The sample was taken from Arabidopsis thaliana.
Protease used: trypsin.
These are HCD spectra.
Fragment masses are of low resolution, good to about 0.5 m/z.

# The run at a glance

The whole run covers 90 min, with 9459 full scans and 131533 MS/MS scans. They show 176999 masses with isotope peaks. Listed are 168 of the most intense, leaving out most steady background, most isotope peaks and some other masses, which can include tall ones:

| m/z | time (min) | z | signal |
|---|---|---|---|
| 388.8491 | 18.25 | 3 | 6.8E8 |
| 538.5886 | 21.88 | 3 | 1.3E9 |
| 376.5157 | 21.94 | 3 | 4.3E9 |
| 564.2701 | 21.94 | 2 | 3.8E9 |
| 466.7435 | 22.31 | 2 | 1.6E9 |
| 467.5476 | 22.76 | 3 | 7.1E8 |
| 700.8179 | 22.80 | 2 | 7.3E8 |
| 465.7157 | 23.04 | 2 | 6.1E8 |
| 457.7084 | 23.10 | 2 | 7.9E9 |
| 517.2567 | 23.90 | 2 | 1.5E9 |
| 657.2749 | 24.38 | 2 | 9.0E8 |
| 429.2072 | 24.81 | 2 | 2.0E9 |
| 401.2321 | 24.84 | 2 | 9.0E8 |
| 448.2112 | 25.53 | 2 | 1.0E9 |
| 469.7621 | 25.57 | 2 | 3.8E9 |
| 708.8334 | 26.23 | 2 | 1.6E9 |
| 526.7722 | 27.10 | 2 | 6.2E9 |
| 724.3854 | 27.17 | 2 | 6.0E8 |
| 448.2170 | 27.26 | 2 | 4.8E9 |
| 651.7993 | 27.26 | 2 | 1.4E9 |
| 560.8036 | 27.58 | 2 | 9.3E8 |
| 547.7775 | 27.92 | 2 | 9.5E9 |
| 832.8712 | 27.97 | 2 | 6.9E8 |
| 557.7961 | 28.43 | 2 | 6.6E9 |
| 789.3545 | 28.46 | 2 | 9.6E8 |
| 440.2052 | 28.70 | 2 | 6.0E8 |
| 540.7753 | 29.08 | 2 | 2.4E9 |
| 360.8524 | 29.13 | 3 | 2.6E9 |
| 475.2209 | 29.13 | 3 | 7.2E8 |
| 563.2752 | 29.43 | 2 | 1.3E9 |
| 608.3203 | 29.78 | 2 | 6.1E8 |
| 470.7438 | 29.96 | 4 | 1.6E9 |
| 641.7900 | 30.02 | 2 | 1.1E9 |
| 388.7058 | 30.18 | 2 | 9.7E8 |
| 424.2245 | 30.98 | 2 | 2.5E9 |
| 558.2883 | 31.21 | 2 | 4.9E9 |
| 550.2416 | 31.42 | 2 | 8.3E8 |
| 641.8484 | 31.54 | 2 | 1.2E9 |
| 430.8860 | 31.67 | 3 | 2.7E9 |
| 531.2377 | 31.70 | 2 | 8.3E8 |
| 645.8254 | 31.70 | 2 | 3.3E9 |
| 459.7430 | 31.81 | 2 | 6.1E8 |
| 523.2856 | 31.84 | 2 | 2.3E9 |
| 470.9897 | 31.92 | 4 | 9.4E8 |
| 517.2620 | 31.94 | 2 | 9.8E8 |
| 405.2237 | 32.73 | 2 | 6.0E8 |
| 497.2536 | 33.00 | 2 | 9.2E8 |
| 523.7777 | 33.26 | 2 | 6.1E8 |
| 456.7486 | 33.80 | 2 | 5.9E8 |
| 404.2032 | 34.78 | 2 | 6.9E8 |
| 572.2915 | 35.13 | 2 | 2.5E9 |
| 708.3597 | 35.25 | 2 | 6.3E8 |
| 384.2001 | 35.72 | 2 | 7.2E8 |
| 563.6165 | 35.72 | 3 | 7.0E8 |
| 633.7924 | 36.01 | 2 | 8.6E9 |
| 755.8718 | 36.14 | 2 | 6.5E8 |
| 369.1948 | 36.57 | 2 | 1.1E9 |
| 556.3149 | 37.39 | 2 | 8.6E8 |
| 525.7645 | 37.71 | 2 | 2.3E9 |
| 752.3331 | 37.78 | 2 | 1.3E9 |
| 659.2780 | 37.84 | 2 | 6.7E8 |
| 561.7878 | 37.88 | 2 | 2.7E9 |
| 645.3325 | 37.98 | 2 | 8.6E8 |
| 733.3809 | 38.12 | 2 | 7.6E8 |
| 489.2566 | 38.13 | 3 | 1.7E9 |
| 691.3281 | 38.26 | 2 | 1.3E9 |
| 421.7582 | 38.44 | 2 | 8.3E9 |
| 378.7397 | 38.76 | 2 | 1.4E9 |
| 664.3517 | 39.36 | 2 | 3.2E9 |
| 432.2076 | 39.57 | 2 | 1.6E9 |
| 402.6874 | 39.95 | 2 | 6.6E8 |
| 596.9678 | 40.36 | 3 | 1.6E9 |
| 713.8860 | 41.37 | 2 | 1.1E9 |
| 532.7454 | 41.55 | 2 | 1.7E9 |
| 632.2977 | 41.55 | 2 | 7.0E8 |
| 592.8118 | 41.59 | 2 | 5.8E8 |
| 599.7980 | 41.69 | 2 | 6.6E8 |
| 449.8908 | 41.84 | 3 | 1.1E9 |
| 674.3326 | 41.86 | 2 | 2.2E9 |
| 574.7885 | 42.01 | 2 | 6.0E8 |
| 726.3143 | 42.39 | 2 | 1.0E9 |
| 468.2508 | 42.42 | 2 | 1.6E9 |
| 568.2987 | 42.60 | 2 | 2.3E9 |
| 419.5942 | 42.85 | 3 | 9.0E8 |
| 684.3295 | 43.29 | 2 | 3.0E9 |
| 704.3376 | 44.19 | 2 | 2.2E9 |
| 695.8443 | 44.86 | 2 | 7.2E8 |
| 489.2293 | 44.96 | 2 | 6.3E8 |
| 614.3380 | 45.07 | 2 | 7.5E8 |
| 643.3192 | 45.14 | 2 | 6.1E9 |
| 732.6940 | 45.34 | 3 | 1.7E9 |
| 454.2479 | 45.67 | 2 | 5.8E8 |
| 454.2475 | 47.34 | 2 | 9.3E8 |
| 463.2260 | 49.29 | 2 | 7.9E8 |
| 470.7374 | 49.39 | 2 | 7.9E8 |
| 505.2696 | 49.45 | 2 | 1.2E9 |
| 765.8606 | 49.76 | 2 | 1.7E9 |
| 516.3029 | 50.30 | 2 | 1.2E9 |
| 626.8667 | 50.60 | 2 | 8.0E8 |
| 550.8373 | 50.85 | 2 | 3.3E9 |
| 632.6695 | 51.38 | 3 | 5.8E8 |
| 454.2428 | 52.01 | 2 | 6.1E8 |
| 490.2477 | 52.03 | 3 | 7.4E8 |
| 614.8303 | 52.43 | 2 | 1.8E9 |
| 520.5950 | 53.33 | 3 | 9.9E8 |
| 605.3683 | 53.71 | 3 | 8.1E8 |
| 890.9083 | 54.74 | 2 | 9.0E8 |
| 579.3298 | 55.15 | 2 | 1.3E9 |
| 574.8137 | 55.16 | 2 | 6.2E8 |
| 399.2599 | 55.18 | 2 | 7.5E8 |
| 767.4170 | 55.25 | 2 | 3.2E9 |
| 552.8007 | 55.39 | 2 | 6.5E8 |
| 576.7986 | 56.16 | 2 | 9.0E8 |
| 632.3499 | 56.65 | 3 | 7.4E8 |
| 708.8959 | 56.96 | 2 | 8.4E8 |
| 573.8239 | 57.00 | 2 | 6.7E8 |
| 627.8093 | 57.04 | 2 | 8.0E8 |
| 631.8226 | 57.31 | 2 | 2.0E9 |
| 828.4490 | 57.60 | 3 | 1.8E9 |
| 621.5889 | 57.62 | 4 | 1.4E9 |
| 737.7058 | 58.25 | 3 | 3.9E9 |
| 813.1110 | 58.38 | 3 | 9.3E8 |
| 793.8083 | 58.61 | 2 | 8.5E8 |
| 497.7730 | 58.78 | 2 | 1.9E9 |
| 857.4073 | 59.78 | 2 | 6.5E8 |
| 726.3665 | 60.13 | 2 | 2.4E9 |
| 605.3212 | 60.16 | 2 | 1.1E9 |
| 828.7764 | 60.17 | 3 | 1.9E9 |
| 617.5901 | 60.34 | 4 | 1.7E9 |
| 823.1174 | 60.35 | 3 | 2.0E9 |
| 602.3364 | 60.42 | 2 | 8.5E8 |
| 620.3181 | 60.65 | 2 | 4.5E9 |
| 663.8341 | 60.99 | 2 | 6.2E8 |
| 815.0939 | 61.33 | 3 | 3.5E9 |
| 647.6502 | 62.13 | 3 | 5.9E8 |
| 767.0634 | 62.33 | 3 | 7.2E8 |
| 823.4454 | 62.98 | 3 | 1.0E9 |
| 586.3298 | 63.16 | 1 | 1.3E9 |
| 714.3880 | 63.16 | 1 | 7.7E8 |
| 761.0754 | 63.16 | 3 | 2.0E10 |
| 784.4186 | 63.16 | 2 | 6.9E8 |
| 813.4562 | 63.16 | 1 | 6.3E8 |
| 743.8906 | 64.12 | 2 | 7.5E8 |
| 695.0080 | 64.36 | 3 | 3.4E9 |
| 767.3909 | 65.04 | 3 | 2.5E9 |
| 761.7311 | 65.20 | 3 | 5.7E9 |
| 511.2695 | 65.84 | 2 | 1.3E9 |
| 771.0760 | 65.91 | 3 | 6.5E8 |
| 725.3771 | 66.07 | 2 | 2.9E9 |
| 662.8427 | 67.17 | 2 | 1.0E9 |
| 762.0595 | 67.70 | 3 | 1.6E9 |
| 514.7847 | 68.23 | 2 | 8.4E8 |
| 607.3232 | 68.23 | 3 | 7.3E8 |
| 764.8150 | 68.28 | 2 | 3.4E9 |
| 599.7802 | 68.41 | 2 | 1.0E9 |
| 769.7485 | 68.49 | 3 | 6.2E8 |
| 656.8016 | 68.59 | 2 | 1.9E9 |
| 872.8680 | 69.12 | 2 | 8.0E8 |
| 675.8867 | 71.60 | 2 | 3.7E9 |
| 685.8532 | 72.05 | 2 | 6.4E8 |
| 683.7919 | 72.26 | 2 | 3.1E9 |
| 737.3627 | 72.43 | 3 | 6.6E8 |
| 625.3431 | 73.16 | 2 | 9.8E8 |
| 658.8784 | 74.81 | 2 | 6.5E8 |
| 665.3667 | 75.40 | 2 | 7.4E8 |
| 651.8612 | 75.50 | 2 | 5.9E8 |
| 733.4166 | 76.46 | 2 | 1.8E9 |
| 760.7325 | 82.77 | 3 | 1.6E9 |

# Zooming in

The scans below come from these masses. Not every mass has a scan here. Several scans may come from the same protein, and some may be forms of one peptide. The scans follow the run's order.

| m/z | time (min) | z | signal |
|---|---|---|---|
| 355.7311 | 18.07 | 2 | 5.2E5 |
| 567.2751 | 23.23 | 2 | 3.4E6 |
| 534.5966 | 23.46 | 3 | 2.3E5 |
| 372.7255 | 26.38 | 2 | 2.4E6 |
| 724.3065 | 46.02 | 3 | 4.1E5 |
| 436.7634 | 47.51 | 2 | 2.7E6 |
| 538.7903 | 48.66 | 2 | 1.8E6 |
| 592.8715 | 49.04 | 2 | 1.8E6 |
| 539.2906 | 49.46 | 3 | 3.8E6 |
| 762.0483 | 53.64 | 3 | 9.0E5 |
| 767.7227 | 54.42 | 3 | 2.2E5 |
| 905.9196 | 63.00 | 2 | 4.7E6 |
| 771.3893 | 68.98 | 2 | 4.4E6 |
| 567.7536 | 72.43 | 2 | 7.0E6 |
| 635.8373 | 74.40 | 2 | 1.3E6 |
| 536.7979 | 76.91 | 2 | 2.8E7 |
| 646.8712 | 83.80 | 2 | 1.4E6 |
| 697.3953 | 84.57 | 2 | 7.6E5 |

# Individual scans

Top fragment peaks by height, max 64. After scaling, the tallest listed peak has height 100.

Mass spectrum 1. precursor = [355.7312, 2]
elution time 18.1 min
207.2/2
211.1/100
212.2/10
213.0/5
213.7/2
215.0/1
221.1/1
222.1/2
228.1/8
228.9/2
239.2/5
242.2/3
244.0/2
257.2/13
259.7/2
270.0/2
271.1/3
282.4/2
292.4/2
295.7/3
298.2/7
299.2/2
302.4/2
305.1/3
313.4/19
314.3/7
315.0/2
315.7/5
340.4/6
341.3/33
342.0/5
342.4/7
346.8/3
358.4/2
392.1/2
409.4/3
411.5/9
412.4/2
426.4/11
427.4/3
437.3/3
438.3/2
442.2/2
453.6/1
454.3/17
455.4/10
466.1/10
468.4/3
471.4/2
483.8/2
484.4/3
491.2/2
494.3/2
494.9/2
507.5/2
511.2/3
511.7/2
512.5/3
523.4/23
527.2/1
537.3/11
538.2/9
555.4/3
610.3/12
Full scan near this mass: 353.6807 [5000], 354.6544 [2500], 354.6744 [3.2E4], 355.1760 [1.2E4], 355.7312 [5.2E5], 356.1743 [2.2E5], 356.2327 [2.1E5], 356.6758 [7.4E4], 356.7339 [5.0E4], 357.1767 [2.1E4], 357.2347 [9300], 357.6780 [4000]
Potential peptides: no peptide assigned

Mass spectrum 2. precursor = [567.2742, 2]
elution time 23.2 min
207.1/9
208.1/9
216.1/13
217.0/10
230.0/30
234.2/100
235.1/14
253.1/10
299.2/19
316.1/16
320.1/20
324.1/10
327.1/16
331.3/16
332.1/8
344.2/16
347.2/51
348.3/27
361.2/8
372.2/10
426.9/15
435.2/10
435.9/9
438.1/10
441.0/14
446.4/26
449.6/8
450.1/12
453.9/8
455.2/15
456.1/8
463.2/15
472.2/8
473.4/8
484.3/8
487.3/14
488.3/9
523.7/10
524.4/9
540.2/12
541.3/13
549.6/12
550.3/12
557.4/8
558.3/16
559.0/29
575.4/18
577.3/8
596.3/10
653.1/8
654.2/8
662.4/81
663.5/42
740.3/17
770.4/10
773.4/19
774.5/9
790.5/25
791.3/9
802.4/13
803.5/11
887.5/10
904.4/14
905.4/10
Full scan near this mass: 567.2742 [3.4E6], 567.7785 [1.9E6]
Potential peptides: {"GGDNQSEVISK": 0.99}
Protein: Protein VASCULAR ASSOCIATED DEATH 1, chloroplastic (VAD1, F4HVW5)
Labelled peaks:
| m/z | ion |
|---|---|
| 234.2 | y2 |
| 347.2 | y3 |
| 446.4 | y4 |
| 575.4 | y5 |
| 662.4 | y6 |
| 790.5 | y7 |
| 904.4 | y8 |
| 230.0 | b3 |
| 344.2 | b4 |
| 472.2 | b5 |
| 216.1 | y2-H2O |
| 557.4 | y5-H2O |
| 773.4 | y7-NH3 |
| 887.5 | y8-NH3 |
| 327.1 | b4-NH3 |
| 455.2 | b5-NH3 |
| 541.3 | b6-H2O |
| 316.1 | a4 |
| 663.5 | y6 isotope |
| 774.5 | y7-NH3 isotope |
| 791.3 | y7 isotope |
| 905.4 | y8 isotope |

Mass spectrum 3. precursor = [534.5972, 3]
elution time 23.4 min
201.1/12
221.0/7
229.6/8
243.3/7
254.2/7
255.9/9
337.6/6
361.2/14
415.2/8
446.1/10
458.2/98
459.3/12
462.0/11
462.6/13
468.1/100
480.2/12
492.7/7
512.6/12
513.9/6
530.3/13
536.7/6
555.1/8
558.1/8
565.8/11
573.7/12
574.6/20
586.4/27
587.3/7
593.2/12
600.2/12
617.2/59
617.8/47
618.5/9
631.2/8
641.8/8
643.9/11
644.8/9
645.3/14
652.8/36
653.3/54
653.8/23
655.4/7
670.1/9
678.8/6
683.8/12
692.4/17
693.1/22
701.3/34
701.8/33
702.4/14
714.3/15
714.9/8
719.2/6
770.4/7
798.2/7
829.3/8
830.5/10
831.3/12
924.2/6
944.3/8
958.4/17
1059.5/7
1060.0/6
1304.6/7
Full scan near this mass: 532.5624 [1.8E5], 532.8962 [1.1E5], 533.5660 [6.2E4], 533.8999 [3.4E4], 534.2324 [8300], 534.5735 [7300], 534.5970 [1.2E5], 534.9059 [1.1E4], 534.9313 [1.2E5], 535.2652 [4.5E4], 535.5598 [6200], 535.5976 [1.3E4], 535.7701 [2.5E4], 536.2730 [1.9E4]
Potential peptides: {"SIPASSTENEKPGER": 0.99}
Protein: E3 ubiquitin-protein ligase UPL1 (UPL1, Q8GY23)
Labelled peaks:
| m/z | ion |
|---|---|
| 361.2 | y3 |
| 458.2 | y4 |
| 229.6 | y4²⁺ |
| 586.4 | y5 |
| 829.3 | y7 |
| 415.2 | y7²⁺ |
| 958.4 | y8 |
| 1059.5 | y9 |
| 530.3 | y9²⁺ |
| 573.7 | y10²⁺ |
| 617.2 | y11²⁺ |
| 1304.6 | y12 |
| 653.3 | y12²⁺ |
| 701.3 | y13²⁺ |
| 468.1 | y13³⁺ |
| 201.1 | b2 |
| 714.3 | b14²⁺ |
| 643.9 | y12-H2O²⁺ |
| 692.4 | y13-H2O²⁺ |
| 459.3 | y4 isotope |
| 587.3 | y5 isotope |

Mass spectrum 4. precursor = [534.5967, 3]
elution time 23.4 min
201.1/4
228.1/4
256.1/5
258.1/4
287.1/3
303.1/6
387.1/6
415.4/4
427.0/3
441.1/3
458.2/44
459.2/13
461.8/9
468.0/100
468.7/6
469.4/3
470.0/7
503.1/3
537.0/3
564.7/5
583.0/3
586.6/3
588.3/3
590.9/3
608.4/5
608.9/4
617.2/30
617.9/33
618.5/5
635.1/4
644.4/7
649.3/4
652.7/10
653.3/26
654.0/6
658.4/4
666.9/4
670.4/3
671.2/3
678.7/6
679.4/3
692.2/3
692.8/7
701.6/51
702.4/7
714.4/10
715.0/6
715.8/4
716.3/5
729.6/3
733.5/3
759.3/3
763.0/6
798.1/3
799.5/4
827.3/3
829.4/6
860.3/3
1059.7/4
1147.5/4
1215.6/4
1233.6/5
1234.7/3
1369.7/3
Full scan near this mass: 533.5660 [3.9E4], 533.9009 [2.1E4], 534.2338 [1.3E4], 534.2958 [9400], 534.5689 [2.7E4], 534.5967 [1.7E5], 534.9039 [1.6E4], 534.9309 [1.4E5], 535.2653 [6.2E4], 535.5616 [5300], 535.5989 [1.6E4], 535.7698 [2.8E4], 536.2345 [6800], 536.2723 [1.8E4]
The same precursor as scan 3 and at about the same time. The peaks in common include scan 3's b2, b14²⁺, y4, y7, y7²⁺, y11²⁺, y13²⁺ and y13³⁺.
Potential peptides: {"SIPASSTENEKPGER": 0.99}
Protein: E3 ubiquitin-protein ligase UPL1 (UPL1, Q8GY23)
Labelled peaks:
| m/z | ion |
|---|---|
| 458.2 | y4 |
| 829.4 | y7 |
| 415.4 | y7²⁺ |
| 1233.6 | y11 |
| 617.2 | y11²⁺ |
| 652.7 | y12²⁺ |
| 701.6 | y13²⁺ |
| 468.0 | y13³⁺ |
| 201.1 | b2 |
| 644.4 | b7 |
| 714.4 | b14²⁺ |
| 287.1 | y2-NH3 |
| 1215.6 | y11-H2O |
| 459.2 | y4 isotope |
| 1234.7 | y11 isotope |

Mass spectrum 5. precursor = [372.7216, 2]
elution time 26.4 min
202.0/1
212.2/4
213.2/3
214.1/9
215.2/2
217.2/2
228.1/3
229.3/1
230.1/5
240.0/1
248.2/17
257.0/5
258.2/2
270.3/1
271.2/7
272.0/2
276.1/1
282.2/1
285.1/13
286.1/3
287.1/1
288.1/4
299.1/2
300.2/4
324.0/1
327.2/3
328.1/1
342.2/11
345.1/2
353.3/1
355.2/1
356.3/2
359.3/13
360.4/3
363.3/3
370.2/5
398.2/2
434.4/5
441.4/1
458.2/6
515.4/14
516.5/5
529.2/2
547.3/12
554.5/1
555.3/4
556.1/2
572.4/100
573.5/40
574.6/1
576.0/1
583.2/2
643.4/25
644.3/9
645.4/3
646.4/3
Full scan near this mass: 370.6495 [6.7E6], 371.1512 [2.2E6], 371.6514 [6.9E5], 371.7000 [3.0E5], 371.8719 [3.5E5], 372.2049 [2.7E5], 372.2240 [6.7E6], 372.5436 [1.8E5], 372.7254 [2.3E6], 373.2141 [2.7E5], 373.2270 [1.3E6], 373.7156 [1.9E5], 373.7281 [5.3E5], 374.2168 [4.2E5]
Potential peptides: {"TAGGVALR": 0.99}
Protein: Homeobox-DDT domain protein RLT2 (RLT2, Q9FFH1)
Labelled peaks:
| m/z | ion |
|---|---|
| 288.1 | y2 |
| 359.3 | y3 |
| 458.2 | y4 |
| 515.4 | y5 |
| 572.4 | y6 |
| 643.4 | y7 |
| 230.1 | b3 |
| 271.2 | y2-NH3 |
| 342.2 | y3-NH3 |
| 555.3 | y6-NH3 |
| 212.2 | b3-H2O |
| 360.4 | y3 isotope |
| 516.5 | y5 isotope |
| 573.5 | y6 isotope |
| 644.3 | y7 isotope |

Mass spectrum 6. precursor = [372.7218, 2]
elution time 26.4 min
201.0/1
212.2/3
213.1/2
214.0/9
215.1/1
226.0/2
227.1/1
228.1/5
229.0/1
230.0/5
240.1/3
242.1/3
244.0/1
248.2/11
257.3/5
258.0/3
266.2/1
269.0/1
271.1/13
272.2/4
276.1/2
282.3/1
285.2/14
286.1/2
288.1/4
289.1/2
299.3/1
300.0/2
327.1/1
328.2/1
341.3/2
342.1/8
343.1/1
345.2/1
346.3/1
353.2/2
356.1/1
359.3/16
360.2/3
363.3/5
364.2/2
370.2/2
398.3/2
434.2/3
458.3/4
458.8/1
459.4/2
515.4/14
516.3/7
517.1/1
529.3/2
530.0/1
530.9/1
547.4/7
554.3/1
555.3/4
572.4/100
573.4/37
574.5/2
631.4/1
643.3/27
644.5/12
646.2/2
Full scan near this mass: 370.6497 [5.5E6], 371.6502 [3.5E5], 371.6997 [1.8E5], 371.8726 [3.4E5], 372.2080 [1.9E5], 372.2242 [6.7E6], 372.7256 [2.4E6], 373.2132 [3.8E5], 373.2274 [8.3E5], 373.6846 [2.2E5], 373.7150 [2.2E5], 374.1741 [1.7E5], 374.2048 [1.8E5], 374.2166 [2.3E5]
The same precursor as scan 5 and at about the same time. The peaks in common include scan 5's y2, y3, y4, y5, y6 and y7.
Potential peptides: {"TAGGVALR": 0.99}
Protein: Homeobox-DDT domain protein RLT2 (RLT2, Q9FFH1)
Labelled peaks:
| m/z | ion |
|---|---|
| 288.1 | y2 |
| 359.3 | y3 |
| 458.3 | y4 |
| 515.4 | y5 |
| 572.4 | y6 |
| 643.3 | y7 |
| 271.1 | y2-NH3 |
| 342.1 | y3-NH3 |
| 555.3 | y6-NH3 |
| 212.2 | b3-H2O |
| 360.2 | y3 isotope |
| 573.4 | y6 isotope |

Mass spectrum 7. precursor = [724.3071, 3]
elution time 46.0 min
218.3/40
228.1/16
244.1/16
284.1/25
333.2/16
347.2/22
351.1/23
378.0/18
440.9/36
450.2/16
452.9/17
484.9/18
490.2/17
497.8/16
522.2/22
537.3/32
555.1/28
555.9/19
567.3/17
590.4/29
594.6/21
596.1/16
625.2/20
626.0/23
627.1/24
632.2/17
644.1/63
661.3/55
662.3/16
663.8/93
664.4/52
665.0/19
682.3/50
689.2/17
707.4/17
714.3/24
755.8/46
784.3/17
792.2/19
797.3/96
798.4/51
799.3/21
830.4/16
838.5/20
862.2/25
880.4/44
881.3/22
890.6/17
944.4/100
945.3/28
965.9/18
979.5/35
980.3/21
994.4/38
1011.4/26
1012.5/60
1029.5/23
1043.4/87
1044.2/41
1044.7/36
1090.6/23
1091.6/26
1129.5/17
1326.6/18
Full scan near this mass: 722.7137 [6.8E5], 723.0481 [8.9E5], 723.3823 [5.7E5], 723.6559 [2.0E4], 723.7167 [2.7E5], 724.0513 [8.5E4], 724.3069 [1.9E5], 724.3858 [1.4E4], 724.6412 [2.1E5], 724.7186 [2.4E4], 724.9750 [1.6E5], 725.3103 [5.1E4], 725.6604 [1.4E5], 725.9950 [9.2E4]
Potential peptides: {"SSGDENAPSPSVVM[Oxidation]DSDFDAK": 0.99}
Protein: 4-hydroxy-3-methylbut-2-enyl diphosphate reductase, chloroplastic (ISPH, Q94B35)
Labelled peaks:
| m/z | ion |
|---|---|
| 218.3 | y2 |
| 333.2 | y3 |
| 682.3 | y6 |
| 797.3 | y7 |
| 944.4 | y8 |
| 1043.4 | y9 |
| 1326.6 | y12 |
| 663.8 | y12²⁺ |
| 707.4 | y13²⁺ |
| 755.8 | y14²⁺ |
| 347.2 | b4 |
| 590.4 | b6 |
| 661.3 | b7 |
| 1029.5 | b11 |
| 1011.4 | b11-H2O |
| 662.3 | b7 isotope |
| 798.4 | y7 isotope |
| 945.3 | y8 isotope |

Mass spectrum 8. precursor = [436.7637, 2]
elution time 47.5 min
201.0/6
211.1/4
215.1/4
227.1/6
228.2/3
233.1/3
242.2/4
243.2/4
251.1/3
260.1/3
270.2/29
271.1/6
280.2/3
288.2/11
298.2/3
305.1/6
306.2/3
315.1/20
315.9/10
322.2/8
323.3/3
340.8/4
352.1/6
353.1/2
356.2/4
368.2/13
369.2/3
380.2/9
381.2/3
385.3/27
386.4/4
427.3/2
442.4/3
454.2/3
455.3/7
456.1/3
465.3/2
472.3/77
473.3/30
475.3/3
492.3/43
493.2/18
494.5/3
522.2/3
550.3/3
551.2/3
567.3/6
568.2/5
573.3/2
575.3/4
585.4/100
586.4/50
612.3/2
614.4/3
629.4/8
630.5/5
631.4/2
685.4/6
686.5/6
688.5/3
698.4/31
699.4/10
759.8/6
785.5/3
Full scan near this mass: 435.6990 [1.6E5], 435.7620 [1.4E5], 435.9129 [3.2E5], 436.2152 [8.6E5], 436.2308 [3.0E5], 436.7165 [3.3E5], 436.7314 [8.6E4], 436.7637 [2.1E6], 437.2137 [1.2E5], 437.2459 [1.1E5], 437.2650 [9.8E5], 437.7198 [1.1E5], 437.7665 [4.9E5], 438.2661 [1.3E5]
Potential peptides: {"SSILSPLR": 0.99}
Protein: Homeobox-DDT domain protein RLT2 (RLT2, Q9FFH1)
Labelled peaks:
| m/z | ion |
|---|---|
| 385.3 | y3 |
| 472.3 | y4 |
| 585.4 | y5 |
| 698.4 | y6 |
| 785.5 | y7 |
| 368.2 | y3-NH3 |
| 455.3 | y4-NH3 |
| 260.1 | a3 |
| 270.2 | b3-H2O or y2-H2O |
| 288.2 | b3 or y2 |
| 369.2 | y3-NH3 isotope |
| 386.4 | y3 isotope |
| 456.1 | y4-NH3 isotope |
| 473.3 | y4 isotope |
| 586.4 | y5 isotope |
| 699.4 | y6 isotope |

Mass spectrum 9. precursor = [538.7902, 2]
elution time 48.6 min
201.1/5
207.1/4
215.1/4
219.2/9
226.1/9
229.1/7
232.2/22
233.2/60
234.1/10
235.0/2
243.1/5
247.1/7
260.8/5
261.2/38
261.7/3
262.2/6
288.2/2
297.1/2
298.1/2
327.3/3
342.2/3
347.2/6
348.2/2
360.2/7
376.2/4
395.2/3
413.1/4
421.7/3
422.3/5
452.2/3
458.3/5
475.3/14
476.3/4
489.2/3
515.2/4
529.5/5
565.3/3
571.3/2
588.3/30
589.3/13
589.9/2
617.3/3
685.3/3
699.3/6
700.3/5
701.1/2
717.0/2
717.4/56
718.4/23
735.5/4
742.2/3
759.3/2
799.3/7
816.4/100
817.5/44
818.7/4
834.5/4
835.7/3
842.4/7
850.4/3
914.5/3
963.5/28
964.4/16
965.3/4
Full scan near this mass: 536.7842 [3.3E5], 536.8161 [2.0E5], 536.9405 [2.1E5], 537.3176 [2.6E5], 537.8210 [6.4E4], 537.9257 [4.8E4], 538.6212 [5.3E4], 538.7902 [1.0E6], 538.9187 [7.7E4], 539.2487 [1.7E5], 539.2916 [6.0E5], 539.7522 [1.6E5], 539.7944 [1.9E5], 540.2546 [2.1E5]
Potential peptides: {"IFVELQDGR": 0.99}
Protein: Homeobox-DDT domain protein RLT2 (RLT2, Q9FFH1)
Labelled peaks:
| m/z | ion |
|---|---|
| 232.2 | y2 |
| 347.2 | y3 |
| 475.3 | y4 |
| 588.3 | y5 |
| 717.4 | y6 |
| 816.4 | y7 |
| 963.5 | y8 |
| 261.2 | b2 |
| 360.2 | b3 |
| 489.2 | b4 |
| 458.3 | y4-NH3 |
| 571.3 | y5-NH3 |
| 699.3 | y6-H2O |
| 243.1 | b2-H2O |
| 342.2 | b3-H2O |
| 233.2 | a2 |
| 476.3 | y4 isotope |
| 589.3 | y5 isotope |
| 718.4 | y6 isotope |
| 817.5 | y7 isotope |
| 964.4 | y8 isotope |

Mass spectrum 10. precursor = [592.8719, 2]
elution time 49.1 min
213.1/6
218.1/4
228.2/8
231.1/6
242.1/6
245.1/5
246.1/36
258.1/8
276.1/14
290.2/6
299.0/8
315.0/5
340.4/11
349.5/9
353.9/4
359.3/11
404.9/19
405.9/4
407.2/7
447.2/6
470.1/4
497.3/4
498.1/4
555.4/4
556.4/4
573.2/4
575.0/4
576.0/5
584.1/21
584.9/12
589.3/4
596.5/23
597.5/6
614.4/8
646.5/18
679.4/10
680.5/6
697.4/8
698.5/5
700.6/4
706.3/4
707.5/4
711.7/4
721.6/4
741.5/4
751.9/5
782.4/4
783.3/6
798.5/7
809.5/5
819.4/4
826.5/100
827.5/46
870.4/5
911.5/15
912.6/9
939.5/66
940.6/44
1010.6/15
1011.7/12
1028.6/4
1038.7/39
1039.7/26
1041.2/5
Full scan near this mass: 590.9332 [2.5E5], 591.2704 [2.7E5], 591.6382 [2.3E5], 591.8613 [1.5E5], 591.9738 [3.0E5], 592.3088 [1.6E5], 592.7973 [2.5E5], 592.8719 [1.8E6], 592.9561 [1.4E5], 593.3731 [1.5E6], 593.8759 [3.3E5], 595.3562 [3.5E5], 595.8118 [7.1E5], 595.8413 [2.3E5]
Potential peptides: {"KNGSTPKLIVK": 0.45}
Protein: hypothetical protein (AN1_LOCUS482, A0A5S9SKJ4), if the peptide is right
Labelled peaks:
| m/z | ion |
|---|---|
| 246.1 | y2 |
| 359.3 | y3 |
| 697.4 | y6 |
| 349.5 | y6²⁺ |
| 826.5 | b8 |
| 939.5 | b9 |
| 1038.7 | b10 |
| 228.2 | y2-H2O |
| 809.5 | b8-NH3 |
| 911.5 | a9 |
| 1010.6 | a10 |
| 584.1 | p-H2O²⁺ |
| 698.5 | y6 isotope |
| 827.5 | b8 isotope |
| 940.6 | b9 isotope |
| 1039.7 | b10 isotope |

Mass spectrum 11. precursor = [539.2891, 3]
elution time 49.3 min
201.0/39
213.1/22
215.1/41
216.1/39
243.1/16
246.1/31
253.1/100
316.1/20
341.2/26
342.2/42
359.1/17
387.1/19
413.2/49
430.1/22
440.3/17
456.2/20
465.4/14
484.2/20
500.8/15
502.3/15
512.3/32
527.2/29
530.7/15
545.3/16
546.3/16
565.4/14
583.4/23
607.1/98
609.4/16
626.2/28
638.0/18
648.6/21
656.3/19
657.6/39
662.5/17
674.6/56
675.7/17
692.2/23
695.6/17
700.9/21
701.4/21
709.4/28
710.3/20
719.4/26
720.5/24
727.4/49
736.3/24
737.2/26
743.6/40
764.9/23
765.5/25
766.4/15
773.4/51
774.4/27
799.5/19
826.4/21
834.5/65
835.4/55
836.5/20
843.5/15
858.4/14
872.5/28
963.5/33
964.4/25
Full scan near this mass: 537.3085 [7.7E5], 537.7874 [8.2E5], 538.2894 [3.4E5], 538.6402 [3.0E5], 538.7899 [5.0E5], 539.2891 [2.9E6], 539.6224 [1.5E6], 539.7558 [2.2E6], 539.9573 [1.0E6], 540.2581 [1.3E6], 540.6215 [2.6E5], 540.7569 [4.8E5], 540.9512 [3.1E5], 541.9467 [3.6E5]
Potential peptides: {"SGASTPDKVVEDALVK": 0.99}
Protein: 4-hydroxy-3-methylbut-2-enyl diphosphate reductase, chloroplastic (ISPH, Q94B35)
Labelled peaks:
| m/z | ion |
|---|---|
| 246.1 | y2 |
| 545.3 | y5 |
| 674.6 | y6 |
| 773.4 | y7 |
| 872.5 | y8 |
| 500.8 | y9²⁺ |
| 607.1 | y11²⁺ |
| 657.6 | y12²⁺ |
| 700.9 | y13²⁺ |
| 736.3 | y14²⁺ |
| 764.9 | y15²⁺ |
| 843.5 | b9 |
| 341.2 | y3-H2O |
| 675.7 | y6 isotope |
| 774.4 | y7 isotope |

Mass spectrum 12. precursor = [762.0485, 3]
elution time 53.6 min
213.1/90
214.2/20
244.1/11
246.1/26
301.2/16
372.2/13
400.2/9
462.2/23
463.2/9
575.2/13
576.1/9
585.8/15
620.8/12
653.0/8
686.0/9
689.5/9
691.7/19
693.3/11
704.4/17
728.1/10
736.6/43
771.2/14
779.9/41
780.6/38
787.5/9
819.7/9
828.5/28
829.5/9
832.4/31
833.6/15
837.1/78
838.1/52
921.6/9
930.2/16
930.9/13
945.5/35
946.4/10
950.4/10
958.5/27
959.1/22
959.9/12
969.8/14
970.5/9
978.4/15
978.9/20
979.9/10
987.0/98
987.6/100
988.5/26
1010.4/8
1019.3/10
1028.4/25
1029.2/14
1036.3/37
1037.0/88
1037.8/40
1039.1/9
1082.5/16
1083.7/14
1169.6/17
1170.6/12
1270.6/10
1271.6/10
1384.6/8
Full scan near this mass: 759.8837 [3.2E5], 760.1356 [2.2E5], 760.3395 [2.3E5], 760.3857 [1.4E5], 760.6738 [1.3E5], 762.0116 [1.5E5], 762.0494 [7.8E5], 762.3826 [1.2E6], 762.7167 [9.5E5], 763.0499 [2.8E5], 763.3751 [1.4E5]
Potential peptides: {"LVVGGWNSSNTSHLQEISEAR": 0.99}
Protein: 4-hydroxy-3-methylbut-2-enyl diphosphate reductase, chloroplastic (ISPH, Q94B35)
Labelled peaks:
| m/z | ion |
|---|---|
| 246.1 | y2 |
| 462.2 | y4 |
| 575.2 | y5 |
| 704.4 | y6 |
| 832.4 | y7 |
| 945.5 | y8 |
| 1082.5 | y9 |
| 1169.6 | y10 |
| 585.8 | y10²⁺ |
| 1270.6 | y11 |
| 1384.6 | y12 |
| 693.3 | y12²⁺ |
| 736.6 | y13²⁺ |
| 779.9 | y14²⁺ |
| 837.1 | y15²⁺ |
| 930.2 | y16²⁺ |
| 958.5 | y17²⁺ |
| 987.0 | y18²⁺ |
| 1037.0 | y19²⁺ |
| 213.1 | b2 |
| 463.2 | y4 isotope |
| 833.6 | y7 isotope |
| 946.4 | y8 isotope |
| 1170.6 | y10 isotope |

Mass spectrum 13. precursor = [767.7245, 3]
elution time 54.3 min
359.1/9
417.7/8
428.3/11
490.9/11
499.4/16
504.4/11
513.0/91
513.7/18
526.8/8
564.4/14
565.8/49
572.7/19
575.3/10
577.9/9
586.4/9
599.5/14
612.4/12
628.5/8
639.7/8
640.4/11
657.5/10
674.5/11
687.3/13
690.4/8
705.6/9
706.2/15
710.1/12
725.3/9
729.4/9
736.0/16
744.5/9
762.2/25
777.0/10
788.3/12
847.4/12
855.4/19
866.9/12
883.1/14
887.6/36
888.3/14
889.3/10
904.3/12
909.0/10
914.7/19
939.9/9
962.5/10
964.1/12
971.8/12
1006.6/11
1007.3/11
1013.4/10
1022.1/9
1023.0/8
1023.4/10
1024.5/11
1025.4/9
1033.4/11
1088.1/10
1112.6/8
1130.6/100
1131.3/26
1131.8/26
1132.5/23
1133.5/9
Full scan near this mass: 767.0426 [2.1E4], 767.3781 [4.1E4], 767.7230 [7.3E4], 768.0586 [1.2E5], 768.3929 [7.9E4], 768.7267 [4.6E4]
Potential peptides: {"KDENTVTVHFPAEEETLTIK": 0.99}
Protein: Protein SWOLLEN 1 (SWO1, F4JP43)
Labelled peaks:
| m/z | ion |
|---|---|
| 575.3 | y5 |
| 962.5 | y8 |
| 1033.4 | y9 |
| 1130.6 | y10 |
| 565.8 | y10²⁺ |
| 687.3 | b6 |
| 788.3 | b7 |
| 887.6 | b8 |
| 1024.5 | b9 |
| 513.0 | b9²⁺ |
| 586.4 | b10²⁺ |
| 914.7 | b16²⁺ |
| 1112.6 | y10-H2O |
| 1025.4 | b9 isotope |

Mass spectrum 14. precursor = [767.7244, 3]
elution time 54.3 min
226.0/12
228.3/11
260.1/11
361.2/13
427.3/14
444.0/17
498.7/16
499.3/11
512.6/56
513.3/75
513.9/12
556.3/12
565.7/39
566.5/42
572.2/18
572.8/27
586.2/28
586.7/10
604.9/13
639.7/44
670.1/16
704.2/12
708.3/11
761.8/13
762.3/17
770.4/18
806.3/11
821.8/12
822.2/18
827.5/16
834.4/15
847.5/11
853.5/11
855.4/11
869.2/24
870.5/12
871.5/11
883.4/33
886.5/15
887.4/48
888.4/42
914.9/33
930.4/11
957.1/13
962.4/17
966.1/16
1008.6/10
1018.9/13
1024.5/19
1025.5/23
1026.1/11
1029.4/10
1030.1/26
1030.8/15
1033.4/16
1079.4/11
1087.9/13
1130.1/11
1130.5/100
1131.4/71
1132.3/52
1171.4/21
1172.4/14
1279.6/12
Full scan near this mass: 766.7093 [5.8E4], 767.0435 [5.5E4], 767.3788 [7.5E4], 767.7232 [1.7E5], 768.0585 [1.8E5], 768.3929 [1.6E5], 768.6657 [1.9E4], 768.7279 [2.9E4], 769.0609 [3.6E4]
Same precursor as scan 13 and at about the same time. Recurring here: scan 13's b9, b9²⁺, b10²⁺, b16²⁺, y8, y9, y10 and y10²⁺.
Potential peptides: {"KDENTVTVHFPAEEETLTIK": 0.99}
Protein: Protein SWOLLEN 1 (SWO1, F4JP43)
Labelled peaks:
| m/z | ion |
|---|---|
| 260.1 | y2 |
| 361.2 | y3 |
| 704.2 | y6 |
| 962.4 | y8 |
| 1033.4 | y9 |
| 1130.5 | y10 |
| 565.7 | y10²⁺ |
| 639.7 | y11²⁺ |
| 708.3 | y12²⁺ |
| 572.2 | y15³⁺ |
| 1029.4 | y18²⁺ |
| 887.4 | b8 |
| 1024.5 | b9 |
| 512.6 | b9²⁺ |
| 1171.4 | b10 |
| 586.2 | b10²⁺ |
| 914.9 | b16²⁺ |
| 226.0 | b2-H2O |
| 761.8 | p-H2O³⁺ |
| 1131.4 | y10 isotope |
| 1172.4 | b10 isotope |

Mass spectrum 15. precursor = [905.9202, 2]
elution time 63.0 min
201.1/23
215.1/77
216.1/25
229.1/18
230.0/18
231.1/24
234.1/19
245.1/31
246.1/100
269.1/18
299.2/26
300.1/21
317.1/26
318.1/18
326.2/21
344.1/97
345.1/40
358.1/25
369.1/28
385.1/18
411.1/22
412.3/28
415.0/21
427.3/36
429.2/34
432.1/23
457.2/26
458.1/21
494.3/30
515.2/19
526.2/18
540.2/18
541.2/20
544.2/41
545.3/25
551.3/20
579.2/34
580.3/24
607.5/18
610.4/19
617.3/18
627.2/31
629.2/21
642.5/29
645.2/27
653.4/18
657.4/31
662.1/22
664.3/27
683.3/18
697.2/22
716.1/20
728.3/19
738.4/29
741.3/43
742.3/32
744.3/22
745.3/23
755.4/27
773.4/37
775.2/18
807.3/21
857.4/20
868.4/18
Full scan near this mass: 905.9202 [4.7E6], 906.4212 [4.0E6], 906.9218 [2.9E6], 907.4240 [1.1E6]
Potential peptides: {"VDEISQTIDSDNFTVQ": 0.85}
Protein: Probable plastid-lipid-associated protein 2, chloroplastic (PAP2, O49629)
Labelled peaks:
| m/z | ion |
|---|---|
| 246.1 | y2 |
| 494.3 | y4 |
| 215.1 | b2 |
| 344.1 | b3 |
| 457.2 | b4 |
| 544.2 | b5 |
| 773.4 | b7 |
| 229.1 | y2-NH3 |
| 326.2 | b3-H2O |
| 526.2 | b5-H2O |
| 755.4 | b7-H2O |
| 868.4 | b8-H2O |
| 429.2 | a4 |
| 745.3 | a7 |

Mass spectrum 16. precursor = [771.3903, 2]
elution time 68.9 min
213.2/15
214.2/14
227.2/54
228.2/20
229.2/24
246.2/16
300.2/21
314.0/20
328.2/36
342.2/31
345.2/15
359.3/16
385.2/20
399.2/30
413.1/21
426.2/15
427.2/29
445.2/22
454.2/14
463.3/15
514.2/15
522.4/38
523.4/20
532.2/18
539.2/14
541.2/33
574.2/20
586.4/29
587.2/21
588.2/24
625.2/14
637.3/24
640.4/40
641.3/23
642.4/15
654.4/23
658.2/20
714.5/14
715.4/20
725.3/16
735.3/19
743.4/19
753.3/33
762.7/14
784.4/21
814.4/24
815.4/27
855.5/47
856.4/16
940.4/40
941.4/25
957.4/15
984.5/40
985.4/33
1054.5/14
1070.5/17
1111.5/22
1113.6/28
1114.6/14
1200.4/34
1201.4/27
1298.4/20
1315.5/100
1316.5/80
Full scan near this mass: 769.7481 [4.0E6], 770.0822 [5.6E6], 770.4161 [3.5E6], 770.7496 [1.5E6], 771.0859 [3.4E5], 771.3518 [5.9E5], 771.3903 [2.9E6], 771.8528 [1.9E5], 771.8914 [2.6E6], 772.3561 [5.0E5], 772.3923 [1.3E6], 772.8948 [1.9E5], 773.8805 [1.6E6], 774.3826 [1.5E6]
Potential peptides: {"LIDSEEAFDYLVK": 0.99}
Protein: Homeobox-DDT domain protein RLT2 (RLT2, Q9FFH1)
Labelled peaks:
| m/z | ion |
|---|---|
| 246.2 | y2 |
| 359.3 | y3 |
| 522.4 | y4 |
| 637.3 | y5 |
| 784.4 | y6 |
| 855.5 | y7 |
| 984.5 | y8 |
| 1113.6 | y9 |
| 1200.4 | y10 |
| 1315.5 | y11 |
| 658.2 | y11²⁺ |
| 227.2 | b2 |
| 342.2 | b3 |
| 229.2 | y2-NH3 |
| 856.4 | y7 isotope |
| 1114.6 | y9 isotope |
| 1201.4 | y10 isotope |
| 1316.5 | y11 isotope |

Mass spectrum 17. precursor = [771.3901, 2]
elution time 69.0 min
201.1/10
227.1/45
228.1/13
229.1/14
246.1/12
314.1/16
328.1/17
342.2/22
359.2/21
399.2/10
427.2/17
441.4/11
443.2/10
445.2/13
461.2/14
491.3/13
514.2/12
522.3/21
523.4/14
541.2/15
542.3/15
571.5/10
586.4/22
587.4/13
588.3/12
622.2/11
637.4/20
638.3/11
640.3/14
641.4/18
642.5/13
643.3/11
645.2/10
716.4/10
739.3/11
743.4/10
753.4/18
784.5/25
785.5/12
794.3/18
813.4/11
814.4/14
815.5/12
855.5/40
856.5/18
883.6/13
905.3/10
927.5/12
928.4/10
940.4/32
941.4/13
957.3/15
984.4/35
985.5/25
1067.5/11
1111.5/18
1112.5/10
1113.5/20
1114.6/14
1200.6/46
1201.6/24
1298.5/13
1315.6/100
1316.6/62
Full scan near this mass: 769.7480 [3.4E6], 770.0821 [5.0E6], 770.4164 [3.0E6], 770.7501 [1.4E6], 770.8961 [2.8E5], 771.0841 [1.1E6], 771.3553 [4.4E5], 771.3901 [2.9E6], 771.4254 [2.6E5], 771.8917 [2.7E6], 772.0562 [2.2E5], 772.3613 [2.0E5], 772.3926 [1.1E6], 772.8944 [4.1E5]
The same precursor as scan 16 and at about the same time. The peaks in common include that scan's y4, y5, y6, y7, y8, y9, y10 and y11.
Potential peptides: {"LIDSEEAFDYLVK": 0.99}
Protein: Homeobox-DDT domain protein RLT2 (RLT2, Q9FFH1)
Labelled peaks:
| m/z | ion |
|---|---|
| 246.1 | y2 |
| 359.2 | y3 |
| 522.3 | y4 |
| 637.4 | y5 |
| 784.5 | y6 |
| 855.5 | y7 |
| 984.4 | y8 |
| 1113.5 | y9 |
| 1200.6 | y10 |
| 1315.6 | y11 |
| 227.1 | b2 |
| 342.2 | b3 |
| 905.3 | b8 |
| 229.1 | y2-NH3 |
| 314.1 | a3 |
| 638.3 | y5 isotope |
| 785.5 | y6 isotope |
| 856.5 | y7 isotope |
| 985.5 | y8 isotope |
| 1114.6 | y9 isotope |
| 1201.6 | y10 isotope |
| 1316.6 | y11 isotope |

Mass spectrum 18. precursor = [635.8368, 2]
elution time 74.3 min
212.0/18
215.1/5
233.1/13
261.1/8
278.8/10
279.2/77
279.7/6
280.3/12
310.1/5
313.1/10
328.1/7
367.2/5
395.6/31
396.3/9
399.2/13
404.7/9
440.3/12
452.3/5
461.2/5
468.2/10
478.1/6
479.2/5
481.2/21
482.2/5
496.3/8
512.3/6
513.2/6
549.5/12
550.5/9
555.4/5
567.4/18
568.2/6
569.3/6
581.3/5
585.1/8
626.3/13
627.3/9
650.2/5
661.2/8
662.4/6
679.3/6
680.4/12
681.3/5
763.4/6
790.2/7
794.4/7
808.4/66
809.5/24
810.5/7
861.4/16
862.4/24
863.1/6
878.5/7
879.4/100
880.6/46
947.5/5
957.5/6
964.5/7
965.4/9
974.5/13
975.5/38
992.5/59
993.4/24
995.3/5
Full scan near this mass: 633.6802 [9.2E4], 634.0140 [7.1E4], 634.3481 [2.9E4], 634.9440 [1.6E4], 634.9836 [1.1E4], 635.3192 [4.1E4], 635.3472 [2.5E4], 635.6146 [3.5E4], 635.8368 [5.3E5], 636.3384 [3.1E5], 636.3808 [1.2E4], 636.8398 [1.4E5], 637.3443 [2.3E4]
Potential peptides: {"NPTPAPTEALFL": 0.99}
Protein: Probable plastid-lipid-associated protein 2, chloroplastic (PAP2, O49629)
Labelled peaks:
| m/z | ion |
|---|---|
| 279.2 | y2 |
| 861.4 | y8 |
| 212.0 | b2 |
| 313.1 | b3 |
| 481.2 | b5 |
| 679.3 | b7 |
| 808.4 | b8 |
| 879.4 | b9 |
| 992.5 | b10 |
| 261.1 | y2-H2O |
| 661.2 | b7-H2O |
| 862.4 | b9-NH3 |
| 974.5 | b10-H2O |
| 975.5 | b10-NH3 |
| 964.5 | a10 |
| 482.2 | b5 isotope |
| 809.5 | b8 isotope |
| 880.6 | b9 isotope |
| 993.4 | b10 isotope |

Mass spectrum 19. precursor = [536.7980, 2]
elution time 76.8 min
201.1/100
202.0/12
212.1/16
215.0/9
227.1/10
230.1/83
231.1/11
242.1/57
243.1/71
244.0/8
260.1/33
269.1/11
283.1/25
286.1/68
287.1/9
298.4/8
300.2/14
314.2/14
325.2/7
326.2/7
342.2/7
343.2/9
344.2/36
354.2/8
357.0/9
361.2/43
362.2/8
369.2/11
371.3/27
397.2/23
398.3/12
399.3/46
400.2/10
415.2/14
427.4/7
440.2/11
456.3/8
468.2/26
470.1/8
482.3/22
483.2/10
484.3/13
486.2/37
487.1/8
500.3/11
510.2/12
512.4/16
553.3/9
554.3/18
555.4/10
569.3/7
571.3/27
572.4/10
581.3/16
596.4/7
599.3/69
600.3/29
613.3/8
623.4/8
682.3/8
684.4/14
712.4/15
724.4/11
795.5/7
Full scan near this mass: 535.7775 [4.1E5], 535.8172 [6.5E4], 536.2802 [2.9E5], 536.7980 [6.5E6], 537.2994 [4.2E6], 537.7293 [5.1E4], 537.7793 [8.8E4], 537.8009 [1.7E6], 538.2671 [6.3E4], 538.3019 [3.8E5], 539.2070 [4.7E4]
Potential peptides: {"AEIGDLITQL": 0.99}
Protein: Probable plastid-lipid-associated protein 2, chloroplastic (PAP2, O49629)
Labelled peaks:
| m/z | ion |
|---|---|
| 260.1 | y2 |
| 361.2 | y3 |
| 201.1 | b2 |
| 314.2 | b3 |
| 371.3 | b4 |
| 486.2 | b5 |
| 599.3 | b6 |
| 712.4 | b7 |
| 242.1 | y2-H2O |
| 344.2 | y3-NH3 |
| 456.3 | y4-H2O |
| 569.3 | y5-H2O |
| 354.2 | b4-NH3 |
| 468.2 | b5-H2O |
| 581.3 | b6-H2O |
| 795.5 | b8-H2O |
| 286.1 | a3 |
| 343.2 | a4 or y3-H2O |
| 684.4 | y6-H2O or a7 |
| 362.2 | y3 isotope |
| 487.1 | b5 isotope |
| 600.3 | b6 isotope |

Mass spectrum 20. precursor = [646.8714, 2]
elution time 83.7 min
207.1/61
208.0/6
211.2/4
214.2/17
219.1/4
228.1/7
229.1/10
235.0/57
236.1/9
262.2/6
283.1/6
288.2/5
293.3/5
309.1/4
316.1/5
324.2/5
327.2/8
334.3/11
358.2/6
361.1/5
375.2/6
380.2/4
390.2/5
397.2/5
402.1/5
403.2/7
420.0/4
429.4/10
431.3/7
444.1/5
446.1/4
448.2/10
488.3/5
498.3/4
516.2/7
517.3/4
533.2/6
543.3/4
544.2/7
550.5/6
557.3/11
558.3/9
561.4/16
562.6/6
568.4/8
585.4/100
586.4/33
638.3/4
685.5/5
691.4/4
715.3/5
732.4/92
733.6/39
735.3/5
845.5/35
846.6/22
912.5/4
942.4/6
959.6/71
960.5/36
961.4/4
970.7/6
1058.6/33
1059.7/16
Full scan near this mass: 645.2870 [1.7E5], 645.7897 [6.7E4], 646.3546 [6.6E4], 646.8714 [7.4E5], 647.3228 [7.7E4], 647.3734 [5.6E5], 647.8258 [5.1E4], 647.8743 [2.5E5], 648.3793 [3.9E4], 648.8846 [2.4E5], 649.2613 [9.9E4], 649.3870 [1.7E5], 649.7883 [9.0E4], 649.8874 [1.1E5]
Potential peptides: {"SFVNLFPLLSR": 0.99}
Protein: Probable plastid-lipid-associated protein 2, chloroplastic (PAP2, O49629)
Labelled peaks:
| m/z | ion |
|---|---|
| 262.2 | y2 |
| 375.2 | y3 |
| 488.3 | y4 |
| 585.4 | y5 |
| 293.3 | y5²⁺ |
| 732.4 | y6 |
| 845.5 | y7 |
| 959.6 | y8 |
| 1058.6 | y9 |
| 235.0 | b2 |
| 334.3 | b3 |
| 448.2 | b4 |
| 561.4 | b5 |
| 568.4 | y5-NH3 |
| 316.1 | b3-H2O |
| 431.3 | b4-NH3 |
| 543.3 | b5-H2O |
| 544.2 | b5-NH3 |
| 691.4 | b6-NH3 |
| 207.1 | a2 |
| 562.6 | b5 isotope |
| 586.4 | y5 isotope |
| 733.6 | y6 isotope |
| 846.6 | y7 isotope |
| 960.5 | y8 isotope |
| 1059.7 | y9 isotope |

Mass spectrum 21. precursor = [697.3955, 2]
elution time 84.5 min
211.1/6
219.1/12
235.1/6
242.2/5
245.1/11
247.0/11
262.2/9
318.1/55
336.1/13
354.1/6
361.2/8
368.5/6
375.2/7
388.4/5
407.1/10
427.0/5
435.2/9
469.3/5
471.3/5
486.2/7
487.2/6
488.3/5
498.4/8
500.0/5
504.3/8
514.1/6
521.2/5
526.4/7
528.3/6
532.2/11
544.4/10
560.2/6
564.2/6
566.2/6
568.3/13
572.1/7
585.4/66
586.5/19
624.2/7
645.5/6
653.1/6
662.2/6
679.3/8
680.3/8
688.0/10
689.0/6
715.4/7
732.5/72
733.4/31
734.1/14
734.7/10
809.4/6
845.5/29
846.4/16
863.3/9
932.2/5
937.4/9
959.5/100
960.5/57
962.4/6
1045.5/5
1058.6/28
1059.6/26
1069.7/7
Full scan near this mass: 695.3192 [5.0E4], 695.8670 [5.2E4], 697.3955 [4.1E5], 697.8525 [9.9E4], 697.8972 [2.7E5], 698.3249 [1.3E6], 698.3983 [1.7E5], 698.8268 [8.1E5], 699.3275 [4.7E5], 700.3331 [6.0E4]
Against scan 20, the neutral mass is about 101.05 Da heavier. Recurring here: scan 20's y2, y3, y4, y5, y6, y7, y8 and y9. Moved by the same mass: that scan's b2 to 336.1 (b3 here), b3 to 435.2 (b4 here), b5 to 662.2 (b6 here).
Potential peptides: {"TSFVNLFPLLSR": 0.99}
Protein: Probable plastid-lipid-associated protein 2, chloroplastic (PAP2, O49629)
Labelled peaks:
| m/z | ion |
|---|---|
| 262.2 | y2 |
| 375.2 | y3 |
| 488.3 | y4 |
| 585.4 | y5 |
| 732.5 | y6 |
| 845.5 | y7 |
| 959.5 | y8 |
| 1058.6 | y9 |
| 336.1 | b3 |
| 435.2 | b4 |
| 662.2 | b6 |
| 809.4 | b7 |
| 245.1 | y2-NH3 |
| 568.3 | y5-NH3 |
| 715.4 | y6-NH3 |
| 318.1 | b3-H2O |
| 532.2 | b5-NH3 |
| 521.2 | a5 |
| 586.5 | y5 isotope |
| 733.4 | y6 isotope |
| 846.4 | y7 isotope |
| 960.5 | y8 isotope |

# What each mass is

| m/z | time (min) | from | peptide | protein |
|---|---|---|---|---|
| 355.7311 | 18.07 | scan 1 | no label | - |
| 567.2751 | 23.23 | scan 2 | GGDNQSEVISK | VAD1 |
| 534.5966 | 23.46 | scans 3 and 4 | SIPASSTENEKPGER | UPL1 |
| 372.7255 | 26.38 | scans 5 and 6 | TAGGVALR | RLT2 |
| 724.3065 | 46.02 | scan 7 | SSGDENAPSPSVVM[Oxidation]DSDFDAK | ISPH |
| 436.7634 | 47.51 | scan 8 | SSILSPLR | RLT2 |
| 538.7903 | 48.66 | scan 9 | IFVELQDGR | RLT2 |
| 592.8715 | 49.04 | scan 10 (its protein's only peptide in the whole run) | KNGSTPKLIVK (only a guess) | hypothetical protein (A0A5S9SKJ4), if the peptide is right (rests on one peptide) |
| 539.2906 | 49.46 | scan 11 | SGASTPDKVVEDALVK | ISPH |
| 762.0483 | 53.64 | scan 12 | LVVGGWNSSNTSHLQEISEAR | ISPH |
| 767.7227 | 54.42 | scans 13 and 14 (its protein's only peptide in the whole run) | KDENTVTVHFPAEEETLTIK | SWO1 (rests on one peptide) |
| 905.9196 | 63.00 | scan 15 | VDEISQTIDSDNFTVQ | PAP2 |
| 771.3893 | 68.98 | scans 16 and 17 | LIDSEEAFDYLVK | RLT2 |
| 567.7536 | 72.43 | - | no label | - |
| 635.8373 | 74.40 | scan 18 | NPTPAPTEALFL | PAP2 |
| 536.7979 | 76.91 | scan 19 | AEIGDLITQL | PAP2 |
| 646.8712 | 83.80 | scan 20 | SFVNLFPLLSR | PAP2 |
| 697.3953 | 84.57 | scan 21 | TSFVNLFPLLSR | PAP2 |

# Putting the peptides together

- Scans 5, 6, 8, 9, 16 and 17: 4 peptides of Homeobox-DDT domain protein RLT2 (RLT2, Q9FFH1). These scans cover residues 1102-1110, 1113-1125, 1286-1293 and 1389-1396 of its 1694 residues.
- Scans 7, 11 and 12: 3 peptides of 4-hydroxy-3-methylbut-2-enyl diphosphate reductase, chloroplastic (ISPH, Q94B35). These scans cover residues 40-60, 372-392 and 438-453 of its 466 residues.
- Scans 15, 18, 19, 20 and 21: 5 peptides of Probable plastid-lipid-associated protein 2, chloroplastic (PAP2, O49629). These scans cover residues 109-118, 122-133, 143-154 and 162-177 of its 310 residues.